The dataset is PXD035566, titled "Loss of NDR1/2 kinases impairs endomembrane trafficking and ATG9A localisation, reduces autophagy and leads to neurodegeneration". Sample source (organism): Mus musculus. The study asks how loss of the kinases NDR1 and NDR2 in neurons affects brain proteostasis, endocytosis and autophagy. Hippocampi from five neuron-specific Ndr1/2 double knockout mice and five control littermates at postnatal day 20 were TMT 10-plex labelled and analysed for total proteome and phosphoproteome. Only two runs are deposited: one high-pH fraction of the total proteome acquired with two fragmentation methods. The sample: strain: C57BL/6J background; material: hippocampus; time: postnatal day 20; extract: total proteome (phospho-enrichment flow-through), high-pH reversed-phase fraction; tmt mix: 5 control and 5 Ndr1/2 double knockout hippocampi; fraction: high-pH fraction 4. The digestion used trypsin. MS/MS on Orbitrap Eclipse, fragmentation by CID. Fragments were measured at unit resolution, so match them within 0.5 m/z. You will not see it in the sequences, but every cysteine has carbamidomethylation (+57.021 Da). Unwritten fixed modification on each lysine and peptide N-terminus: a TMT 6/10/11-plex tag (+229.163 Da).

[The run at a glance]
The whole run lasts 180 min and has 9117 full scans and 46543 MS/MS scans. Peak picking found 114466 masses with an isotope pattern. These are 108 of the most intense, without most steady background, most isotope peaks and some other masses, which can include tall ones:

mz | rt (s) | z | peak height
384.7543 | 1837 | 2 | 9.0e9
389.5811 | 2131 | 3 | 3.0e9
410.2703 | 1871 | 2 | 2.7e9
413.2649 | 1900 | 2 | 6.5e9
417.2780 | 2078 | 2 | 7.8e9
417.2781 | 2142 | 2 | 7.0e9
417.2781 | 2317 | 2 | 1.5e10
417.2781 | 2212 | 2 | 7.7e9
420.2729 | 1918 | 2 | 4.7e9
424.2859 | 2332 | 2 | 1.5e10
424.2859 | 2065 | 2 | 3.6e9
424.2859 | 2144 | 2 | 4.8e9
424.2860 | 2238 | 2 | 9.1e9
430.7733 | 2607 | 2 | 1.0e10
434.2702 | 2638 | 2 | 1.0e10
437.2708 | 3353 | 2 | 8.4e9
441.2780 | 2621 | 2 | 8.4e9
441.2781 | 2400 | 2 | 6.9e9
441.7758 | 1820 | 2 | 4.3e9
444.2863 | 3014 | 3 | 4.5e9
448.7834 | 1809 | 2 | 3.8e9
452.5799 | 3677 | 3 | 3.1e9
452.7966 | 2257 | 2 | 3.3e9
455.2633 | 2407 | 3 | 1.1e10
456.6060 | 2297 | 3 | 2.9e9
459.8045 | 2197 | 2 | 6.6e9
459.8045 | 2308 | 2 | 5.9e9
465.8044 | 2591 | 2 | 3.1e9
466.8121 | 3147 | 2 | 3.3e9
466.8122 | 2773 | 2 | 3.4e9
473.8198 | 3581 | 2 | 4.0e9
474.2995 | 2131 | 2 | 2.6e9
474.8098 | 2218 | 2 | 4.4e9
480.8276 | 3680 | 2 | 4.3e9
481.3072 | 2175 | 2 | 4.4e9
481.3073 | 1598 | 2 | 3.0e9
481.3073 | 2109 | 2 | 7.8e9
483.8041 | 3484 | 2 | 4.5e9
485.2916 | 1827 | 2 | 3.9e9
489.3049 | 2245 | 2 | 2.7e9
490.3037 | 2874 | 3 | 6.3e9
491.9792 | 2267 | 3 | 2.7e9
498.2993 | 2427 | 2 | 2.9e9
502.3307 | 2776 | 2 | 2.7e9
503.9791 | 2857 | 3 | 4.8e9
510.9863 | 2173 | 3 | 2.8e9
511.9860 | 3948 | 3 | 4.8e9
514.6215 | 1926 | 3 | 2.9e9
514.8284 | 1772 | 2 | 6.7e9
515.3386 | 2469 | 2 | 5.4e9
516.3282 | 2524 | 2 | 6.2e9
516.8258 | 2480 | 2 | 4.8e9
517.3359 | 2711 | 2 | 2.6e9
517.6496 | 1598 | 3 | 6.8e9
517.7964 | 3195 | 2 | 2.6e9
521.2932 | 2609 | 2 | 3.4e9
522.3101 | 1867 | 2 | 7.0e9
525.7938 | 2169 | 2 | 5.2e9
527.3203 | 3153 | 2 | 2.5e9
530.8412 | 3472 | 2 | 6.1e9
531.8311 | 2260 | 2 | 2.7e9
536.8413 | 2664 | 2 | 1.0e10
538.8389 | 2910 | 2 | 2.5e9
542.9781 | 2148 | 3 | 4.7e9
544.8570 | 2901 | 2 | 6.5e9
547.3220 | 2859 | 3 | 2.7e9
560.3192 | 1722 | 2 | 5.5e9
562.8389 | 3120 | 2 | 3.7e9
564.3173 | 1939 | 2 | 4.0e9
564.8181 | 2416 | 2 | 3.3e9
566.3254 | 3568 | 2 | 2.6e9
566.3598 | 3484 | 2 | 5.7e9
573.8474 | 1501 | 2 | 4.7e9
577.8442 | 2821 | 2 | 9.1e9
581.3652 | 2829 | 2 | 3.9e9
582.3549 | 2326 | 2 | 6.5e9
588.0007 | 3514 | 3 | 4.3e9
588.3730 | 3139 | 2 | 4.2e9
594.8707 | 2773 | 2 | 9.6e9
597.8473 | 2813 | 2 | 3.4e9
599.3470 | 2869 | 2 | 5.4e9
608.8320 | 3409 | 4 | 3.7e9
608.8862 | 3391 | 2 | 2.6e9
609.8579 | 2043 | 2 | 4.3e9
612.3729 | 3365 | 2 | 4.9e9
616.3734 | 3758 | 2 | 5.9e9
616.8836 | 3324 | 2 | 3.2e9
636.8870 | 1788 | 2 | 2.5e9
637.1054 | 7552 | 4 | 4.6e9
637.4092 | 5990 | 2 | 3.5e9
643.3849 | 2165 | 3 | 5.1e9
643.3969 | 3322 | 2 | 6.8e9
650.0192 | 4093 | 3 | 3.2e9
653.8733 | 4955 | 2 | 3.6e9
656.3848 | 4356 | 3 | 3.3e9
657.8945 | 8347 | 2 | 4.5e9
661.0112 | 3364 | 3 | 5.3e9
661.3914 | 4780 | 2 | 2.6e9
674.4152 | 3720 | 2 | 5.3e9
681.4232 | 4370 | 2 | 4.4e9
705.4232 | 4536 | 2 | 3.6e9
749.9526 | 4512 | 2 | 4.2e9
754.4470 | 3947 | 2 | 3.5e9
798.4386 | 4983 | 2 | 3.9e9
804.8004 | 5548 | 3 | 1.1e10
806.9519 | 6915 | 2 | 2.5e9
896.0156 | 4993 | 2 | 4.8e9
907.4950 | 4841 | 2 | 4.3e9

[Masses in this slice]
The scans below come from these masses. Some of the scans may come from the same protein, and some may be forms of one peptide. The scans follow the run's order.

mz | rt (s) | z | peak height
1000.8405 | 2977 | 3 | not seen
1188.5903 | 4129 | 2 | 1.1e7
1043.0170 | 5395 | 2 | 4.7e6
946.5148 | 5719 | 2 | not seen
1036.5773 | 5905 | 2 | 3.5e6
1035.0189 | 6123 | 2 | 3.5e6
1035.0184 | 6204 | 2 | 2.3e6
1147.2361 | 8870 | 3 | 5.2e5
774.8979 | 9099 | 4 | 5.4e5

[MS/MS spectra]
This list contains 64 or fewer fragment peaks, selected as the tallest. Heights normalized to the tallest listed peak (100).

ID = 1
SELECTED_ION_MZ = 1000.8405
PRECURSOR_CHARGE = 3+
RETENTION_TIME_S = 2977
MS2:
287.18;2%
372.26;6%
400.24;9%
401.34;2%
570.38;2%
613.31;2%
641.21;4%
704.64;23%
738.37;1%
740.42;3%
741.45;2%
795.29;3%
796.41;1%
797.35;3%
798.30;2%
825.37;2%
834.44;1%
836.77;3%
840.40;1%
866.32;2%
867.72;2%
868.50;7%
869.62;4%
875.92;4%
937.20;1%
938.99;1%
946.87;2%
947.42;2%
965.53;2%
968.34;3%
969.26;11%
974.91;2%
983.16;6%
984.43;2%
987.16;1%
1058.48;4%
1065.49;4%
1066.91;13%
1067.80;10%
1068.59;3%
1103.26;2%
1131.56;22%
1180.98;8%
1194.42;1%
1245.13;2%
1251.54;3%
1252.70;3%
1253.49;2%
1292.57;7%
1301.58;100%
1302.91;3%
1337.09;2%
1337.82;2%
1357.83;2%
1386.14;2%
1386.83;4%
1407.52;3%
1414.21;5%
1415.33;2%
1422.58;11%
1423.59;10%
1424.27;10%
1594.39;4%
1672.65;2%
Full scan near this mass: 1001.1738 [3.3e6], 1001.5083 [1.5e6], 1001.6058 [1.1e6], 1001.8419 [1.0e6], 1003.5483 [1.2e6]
Matched peaks:
| m/z | ion |
|---|---|
| 738.37 | y8 |
| 795.29 | y9 |
| 1065.49 | y13 |
| 1251.54 | y15 |
| 704.64 | y16(2+) |
| 1066.91 | y25(2+) |
| 1357.83 | y32(2+) |
| 287.18 | b1 |
| 740.42 | b6 |
| 868.50 | b8 |
| 875.92 | b18(2+) |
| 968.34 | b20(2+) |
| 372.26 | a2 |
| 400.24 | y4 or b2 |
| 1180.98 | y28(2+) or b26(2+) |
| 1301.58 | y31(2+) or b29(2+) |
| 741.45 | b6 iso1 |
| 796.41 | y9 iso1 |
Interpretation: GIP[Oxidation]GAVGAP[Oxidation]GPAGASGDRGEAGAAGPSGPAGPR (55%); or GIP[Oxidation]GAVGAPGP[Oxidation]AGASGDRGEAGAAGPSGPAGPR (15%); or something unlisted (30%)
The site of the modification is ambiguous.
Source protein: Collagen alpha-2(I) chain (Col1a2, Q01149), if the peptide is right

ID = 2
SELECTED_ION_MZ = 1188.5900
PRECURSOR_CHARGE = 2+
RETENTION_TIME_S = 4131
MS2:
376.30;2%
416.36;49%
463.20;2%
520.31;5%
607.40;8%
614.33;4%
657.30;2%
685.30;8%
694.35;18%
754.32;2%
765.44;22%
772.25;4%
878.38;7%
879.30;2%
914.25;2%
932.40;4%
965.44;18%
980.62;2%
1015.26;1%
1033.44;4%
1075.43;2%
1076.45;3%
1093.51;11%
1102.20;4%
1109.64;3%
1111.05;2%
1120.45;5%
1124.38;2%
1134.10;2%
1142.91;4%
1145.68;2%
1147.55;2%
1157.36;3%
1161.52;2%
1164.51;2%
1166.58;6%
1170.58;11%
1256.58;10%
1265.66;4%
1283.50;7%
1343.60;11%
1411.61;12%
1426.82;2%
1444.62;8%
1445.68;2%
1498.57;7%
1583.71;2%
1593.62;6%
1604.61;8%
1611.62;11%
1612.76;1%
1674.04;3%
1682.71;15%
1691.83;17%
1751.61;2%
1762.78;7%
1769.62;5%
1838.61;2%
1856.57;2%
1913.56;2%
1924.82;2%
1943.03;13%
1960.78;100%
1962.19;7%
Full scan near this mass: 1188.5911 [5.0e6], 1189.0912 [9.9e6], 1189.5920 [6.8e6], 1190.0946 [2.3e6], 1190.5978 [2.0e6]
Matched peaks:
| m/z | ion |
|---|---|
| 376.30 | y1 |
| 463.20 | y2 |
| 520.31 | y3 |
| 607.40 | y4 |
| 694.35 | y5 |
| 765.44 | y6 |
| 878.38 | y7 |
| 965.44 | y8 |
| 1093.51 | y9 |
| 1256.58 | y10 |
| 1343.60 | y11 |
| 1444.62 | y12 |
| 1604.61 | y13 |
| 1691.83 | y14 |
| 1762.78 | y15 |
| 1960.78 | y17 |
| 416.36 | b2 |
| 614.33 | b4 |
| 685.30 | b5 |
| 772.25 | b6 |
| 932.40 | b7 |
| 1033.44 | b8 |
| 1120.45 | b9 |
| 1283.50 | b10 |
| 1411.61 | b11 |
| 1498.57 | b12 |
| 1611.62 | b13 |
| 1682.71 | b14 |
| 1769.62 | b15 |
| 1075.43 | y9-H2O |
| 1076.45 | y9-NH3 |
| 754.32 | b6-H2O |
| 914.25 | b7-H2O |
| 1593.62 | b13-H2O |
| 1751.61 | b15-H2O |
| 657.30 | a5 |
| 1583.71 | a13 |
| 879.30 | y7 iso1 |
| 1445.68 | y12 iso1 |
| 1612.76 | b13 iso1 |
Interpretation: ADPTASCTSYQSLASSGSK (99%)
Source protein: Rho family-interacting cell polarization regulator 1 (Ripor1, Q68FE6)

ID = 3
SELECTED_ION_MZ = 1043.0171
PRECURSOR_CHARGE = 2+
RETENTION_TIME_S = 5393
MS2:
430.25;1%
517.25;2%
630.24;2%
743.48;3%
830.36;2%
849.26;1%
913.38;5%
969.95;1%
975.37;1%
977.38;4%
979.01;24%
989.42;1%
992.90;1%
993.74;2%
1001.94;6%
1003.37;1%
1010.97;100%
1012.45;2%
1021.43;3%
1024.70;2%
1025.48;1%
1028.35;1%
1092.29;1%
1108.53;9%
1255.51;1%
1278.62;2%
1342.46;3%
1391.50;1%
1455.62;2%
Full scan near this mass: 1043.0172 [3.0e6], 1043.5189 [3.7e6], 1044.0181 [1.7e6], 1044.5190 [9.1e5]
Matched peaks:
| m/z | ion |
|---|---|
| 977.38 | y6 |
| 1342.46 | y9 |
| 630.24 | b4 |
| 743.48 | b5 |
| 1108.53 | b8 |
Interpretation: EASILSYDGSM[Oxidation]YM[Oxidation]K (90%)
Source protein: Neurexin-3 (Nrxn3, Q6P9K9)

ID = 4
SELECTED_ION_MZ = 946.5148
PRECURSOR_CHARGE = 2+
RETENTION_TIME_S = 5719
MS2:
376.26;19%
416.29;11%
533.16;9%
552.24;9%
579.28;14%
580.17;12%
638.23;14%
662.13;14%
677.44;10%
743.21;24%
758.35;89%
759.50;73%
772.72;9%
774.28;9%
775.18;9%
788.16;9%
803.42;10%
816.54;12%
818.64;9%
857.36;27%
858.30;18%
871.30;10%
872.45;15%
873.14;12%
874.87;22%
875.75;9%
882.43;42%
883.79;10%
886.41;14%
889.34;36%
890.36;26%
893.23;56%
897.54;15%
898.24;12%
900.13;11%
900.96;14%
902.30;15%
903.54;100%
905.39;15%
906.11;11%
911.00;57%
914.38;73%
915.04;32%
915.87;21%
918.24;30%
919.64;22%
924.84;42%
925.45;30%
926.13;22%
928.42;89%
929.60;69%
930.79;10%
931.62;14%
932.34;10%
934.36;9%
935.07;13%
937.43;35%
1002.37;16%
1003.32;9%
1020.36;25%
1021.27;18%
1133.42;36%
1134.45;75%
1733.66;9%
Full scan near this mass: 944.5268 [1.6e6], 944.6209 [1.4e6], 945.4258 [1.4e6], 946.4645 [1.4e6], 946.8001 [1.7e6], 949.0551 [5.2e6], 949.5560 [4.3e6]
Matched peaks:
| m/z | ion |
|---|---|
| 376.26 | y1 |
| 758.35 | y5 |
| 533.16 | b3 |
| 774.28 | b5 |
| 889.34 | b6 |
| 1020.36 | b7 |
| 1133.42 | b8 |
| 872.45 | b6-NH3 |
| 871.30 | b6-H2O or y6 |
| 1002.37 | y7 or b7-H2O |
| 890.36 | b6 iso1 |
| 1021.27 | b7 iso1 |
Interpretation: ESSLQDMLPPSTK selected as M+1 (70%); or something unlisted (30%)
Source protein: Carbonic anhydrase 4 (Ca4, Q64444), if the peptide is right

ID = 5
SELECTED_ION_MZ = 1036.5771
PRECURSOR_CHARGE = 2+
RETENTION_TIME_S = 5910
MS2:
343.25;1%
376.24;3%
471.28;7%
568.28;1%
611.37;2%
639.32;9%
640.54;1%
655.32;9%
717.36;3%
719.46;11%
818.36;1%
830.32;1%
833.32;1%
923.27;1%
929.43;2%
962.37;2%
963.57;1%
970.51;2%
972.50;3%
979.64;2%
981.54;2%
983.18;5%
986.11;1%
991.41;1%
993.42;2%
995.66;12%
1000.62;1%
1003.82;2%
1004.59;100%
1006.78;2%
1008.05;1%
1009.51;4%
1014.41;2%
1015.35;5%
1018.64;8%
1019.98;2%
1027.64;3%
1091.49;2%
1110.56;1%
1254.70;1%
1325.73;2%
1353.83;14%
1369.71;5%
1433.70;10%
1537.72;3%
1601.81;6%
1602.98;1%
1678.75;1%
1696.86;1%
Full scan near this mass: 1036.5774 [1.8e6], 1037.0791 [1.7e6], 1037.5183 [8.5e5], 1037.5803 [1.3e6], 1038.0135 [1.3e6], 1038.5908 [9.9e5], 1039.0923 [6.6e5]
Matched peaks:
| m/z | ion |
|---|---|
| 376.24 | y1 |
| 981.54 | y6 |
| 1433.70 | y10 |
| 717.36 | y10(2+) |
| 1601.81 | y12 |
| 471.28 | b2 |
| 639.32 | b4 |
| 962.37 | b7 |
| 1091.49 | b8 |
| 1353.83 | b10 |
| 1696.86 | b13 |
| 611.37 | a4 |
| 719.46 | y4 or b5-NH3 |
| 1027.64 | precursor-H2O(2+) |
| 1602.98 | y12 iso1 |
Interpretation: IQPAPPEEYVPM[Oxidation]VK (99%)
Source protein: Focal adhesion kinase 1 (Ptk2, P34152)

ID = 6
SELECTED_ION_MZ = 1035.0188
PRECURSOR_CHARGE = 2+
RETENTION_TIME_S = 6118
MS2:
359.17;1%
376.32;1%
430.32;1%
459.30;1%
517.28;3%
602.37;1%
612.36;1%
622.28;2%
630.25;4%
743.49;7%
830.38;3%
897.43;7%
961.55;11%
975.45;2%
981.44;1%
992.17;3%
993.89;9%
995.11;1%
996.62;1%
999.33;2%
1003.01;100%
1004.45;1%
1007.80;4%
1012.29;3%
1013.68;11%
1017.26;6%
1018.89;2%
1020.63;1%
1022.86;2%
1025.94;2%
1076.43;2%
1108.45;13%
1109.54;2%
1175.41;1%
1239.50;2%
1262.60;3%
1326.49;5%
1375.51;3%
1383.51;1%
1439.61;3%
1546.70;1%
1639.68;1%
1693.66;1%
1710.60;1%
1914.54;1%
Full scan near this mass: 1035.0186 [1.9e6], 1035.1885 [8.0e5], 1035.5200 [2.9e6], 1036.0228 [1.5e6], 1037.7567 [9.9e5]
Compared with scan 3, this peptide measures about 16.00 Da lighter. The peaks in common include that scan's b4, b5 and b8. Shifted by that mass: scan 3's y6 to 961.55, y9 to 1326.49.
Matched peaks:
| m/z | ion |
|---|---|
| 376.32 | y1 |
| 961.55 | y6 |
| 1076.43 | y7 |
| 1239.50 | y8 |
| 1326.49 | y9 |
| 1439.61 | y10 |
| 517.28 | b3 |
| 630.25 | b4 |
| 743.49 | b5 |
| 830.38 | b6 |
| 1108.45 | b8 |
| 1546.70 | b12 |
| 975.45 | b7-H2O |
| 1109.54 | b8 iso1 |
Interpretation: EASILSYDGSMYM[Oxidation]K (90%); or EATVLSYDGSMYM[Oxidation]K (5%)
The fragments do not clearly separate these candidates.
Source protein: Neurexin-3 (Nrxn3, Q6P9K9)

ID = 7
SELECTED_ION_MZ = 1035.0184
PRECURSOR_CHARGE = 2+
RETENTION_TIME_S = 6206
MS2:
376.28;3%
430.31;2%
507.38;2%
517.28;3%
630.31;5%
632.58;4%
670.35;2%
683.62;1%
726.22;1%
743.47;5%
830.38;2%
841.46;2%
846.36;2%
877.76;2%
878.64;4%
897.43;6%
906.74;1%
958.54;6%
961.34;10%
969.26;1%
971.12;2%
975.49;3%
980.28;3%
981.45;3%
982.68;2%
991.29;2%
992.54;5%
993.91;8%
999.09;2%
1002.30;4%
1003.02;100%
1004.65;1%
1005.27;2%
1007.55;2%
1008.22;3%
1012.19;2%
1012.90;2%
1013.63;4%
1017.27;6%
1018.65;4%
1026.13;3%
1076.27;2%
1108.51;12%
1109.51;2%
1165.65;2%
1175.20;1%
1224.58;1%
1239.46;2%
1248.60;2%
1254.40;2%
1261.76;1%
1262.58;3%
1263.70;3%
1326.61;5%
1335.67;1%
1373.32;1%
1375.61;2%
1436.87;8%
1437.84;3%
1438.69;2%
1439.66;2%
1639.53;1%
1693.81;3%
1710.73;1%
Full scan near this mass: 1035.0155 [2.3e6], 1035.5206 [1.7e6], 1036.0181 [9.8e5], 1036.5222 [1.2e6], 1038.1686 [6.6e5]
The same precursor as scan 6. A modification may sit on another residue here, which would move the fragments between the two sites. Recurring here: that scan's b3, b4, b5, b6, b8, y1, y6 and y9.
Matched peaks:
| m/z | ion |
|---|---|
| 376.28 | y1 |
| 670.35 | y3 |
| 961.34 | y6 |
| 1326.61 | y9 |
| 517.28 | b3 |
| 630.31 | b4 |
| 743.47 | b5 |
| 830.38 | b6 |
| 993.91 | b7 |
| 1108.51 | b8 |
| 975.49 | b7-H2O |
| 1026.13 | precursor-H2O(2+) |
| 1109.51 | b8 iso1 |
Interpretation: EASILSYDGSM[Oxidation]YMK (90%); or EATVLSYDGSM[Oxidation]YMK (5%)
The fragments do not clearly separate these candidates.
Source protein: Neurexin-3 (Nrxn3, Q6P9K9)

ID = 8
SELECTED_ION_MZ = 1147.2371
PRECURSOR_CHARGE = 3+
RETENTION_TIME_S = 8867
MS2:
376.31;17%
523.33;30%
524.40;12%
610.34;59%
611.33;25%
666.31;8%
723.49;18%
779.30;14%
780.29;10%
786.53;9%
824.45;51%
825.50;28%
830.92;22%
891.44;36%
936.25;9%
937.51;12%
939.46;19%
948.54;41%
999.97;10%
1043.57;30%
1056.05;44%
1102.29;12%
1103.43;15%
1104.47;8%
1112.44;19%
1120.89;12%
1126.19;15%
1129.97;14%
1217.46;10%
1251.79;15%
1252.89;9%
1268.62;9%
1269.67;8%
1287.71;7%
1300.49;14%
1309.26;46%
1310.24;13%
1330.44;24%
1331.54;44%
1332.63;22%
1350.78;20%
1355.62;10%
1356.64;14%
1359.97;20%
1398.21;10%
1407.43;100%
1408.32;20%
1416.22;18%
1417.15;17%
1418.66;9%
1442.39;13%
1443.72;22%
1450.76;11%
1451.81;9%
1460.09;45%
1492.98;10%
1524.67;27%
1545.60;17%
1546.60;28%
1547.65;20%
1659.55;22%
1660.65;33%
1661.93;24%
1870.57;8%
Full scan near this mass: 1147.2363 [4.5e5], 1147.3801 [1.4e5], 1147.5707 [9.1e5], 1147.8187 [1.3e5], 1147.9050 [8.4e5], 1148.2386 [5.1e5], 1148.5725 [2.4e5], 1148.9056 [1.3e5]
Matched peaks:
| m/z | ion |
|---|---|
| 376.31 | y1 |
| 523.33 | y2 |
| 610.34 | y3 |
| 723.49 | y4 |
| 824.45 | y5 |
| 937.51 | y6 |
| 1268.62 | y9 |
| 1355.62 | y10 |
| 891.44 | y14(2+) |
| 1112.44 | y18(2+) |
| 1331.54 | y21(2+) |
| 666.31 | b4 |
| 779.30 | b5 |
| 1217.46 | b8 |
| 1545.60 | b11 |
| 999.97 | b15(2+) |
| 1129.97 | b18(2+) |
| 524.40 | y2 iso1 |
| 611.33 | y3 iso1 |
| 825.50 | y5 iso1 |
| 1269.67 | y9 iso1 |
Interpretation: GSEYLCYDLSQNPIQSSSDEITLSFK (99%)
Source protein: Neurexin-3 (Nrxn3, Q6P9K9)

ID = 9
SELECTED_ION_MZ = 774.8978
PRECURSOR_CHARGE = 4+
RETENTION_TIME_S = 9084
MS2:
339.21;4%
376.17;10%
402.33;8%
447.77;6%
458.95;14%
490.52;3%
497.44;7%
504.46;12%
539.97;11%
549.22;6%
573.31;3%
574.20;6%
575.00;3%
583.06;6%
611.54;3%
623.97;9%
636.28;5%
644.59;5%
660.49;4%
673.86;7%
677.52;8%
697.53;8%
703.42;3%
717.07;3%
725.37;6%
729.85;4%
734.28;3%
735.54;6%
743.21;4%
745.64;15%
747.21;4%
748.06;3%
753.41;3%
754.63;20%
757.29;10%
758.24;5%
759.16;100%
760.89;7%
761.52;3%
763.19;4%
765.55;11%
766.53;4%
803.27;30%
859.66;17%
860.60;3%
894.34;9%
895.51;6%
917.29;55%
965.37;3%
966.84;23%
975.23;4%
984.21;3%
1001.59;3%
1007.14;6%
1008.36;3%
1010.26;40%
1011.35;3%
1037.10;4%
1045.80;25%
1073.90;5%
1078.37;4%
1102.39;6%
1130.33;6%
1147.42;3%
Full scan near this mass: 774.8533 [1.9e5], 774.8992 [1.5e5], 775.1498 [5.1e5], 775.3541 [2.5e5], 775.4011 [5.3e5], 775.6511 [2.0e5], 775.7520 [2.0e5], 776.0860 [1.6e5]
Matched peaks:
| m/z | ion |
|---|---|
| 725.37 | y6 |
| 745.64 | y13(2+) |
| 803.27 | y14(2+) |
| 859.66 | y15(2+) |
| 917.29 | y16(2+) |
| 966.84 | y17(2+) |
| 1010.26 | y18(2+) |
| 1045.80 | y19(2+) |
| 402.33 | b2 |
| 549.22 | b3 |
| 677.52 | b4 |
| 734.28 | b5 |
| 894.34 | b6 |
| 504.46 | b7(2+) |
| 539.97 | b8(2+) |
| 1130.33 | b19(2+) |
| 895.51 | b6 iso1 |
Interpretation: DGFQGCLASVDLN[Deamidated]GRLPDLINDALHR (90%)
Source protein: Neurexin-3 (Nrxn3, Q6P9K9)

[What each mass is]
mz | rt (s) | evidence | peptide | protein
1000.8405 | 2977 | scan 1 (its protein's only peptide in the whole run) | GIP[Oxidation]GAVGAP[Oxidation]GPAGASGDRGEAGAAGPSGPAGPR (uncertain) | Col1a2, if the peptide is right (rests on one peptide)
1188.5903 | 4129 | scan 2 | ADPTASCTSYQSLASSGSK | Ripor1
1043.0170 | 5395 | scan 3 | EASILSYDGSM[Oxidation]YM[Oxidation]K | Nrxn3
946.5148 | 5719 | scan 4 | ESSLQDMLPPSTK selected as M+1 (uncertain) | Ca4, if the peptide is right
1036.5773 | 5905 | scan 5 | IQPAPPEEYVPM[Oxidation]VK | Ptk2
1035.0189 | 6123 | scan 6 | EASILSYDGSMYM[Oxidation]K | Nrxn3
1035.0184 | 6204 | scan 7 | EASILSYDGSM[Oxidation]YMK | Nrxn3
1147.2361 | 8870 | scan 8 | GSEYLCYDLSQNPIQSSSDEITLSFK | Nrxn3
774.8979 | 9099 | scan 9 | DGFQGCLASVDLN[Deamidated]GRLPDLINDALHR | Nrxn3

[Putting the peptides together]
- Scans 3, 6, 7, 8 and 9: 3 peptides of Neurexin-3 (Nrxn3, Q6P9K9). These scans cover residues 263-288, 682-695 and 1013-1038 of its 1571 residues.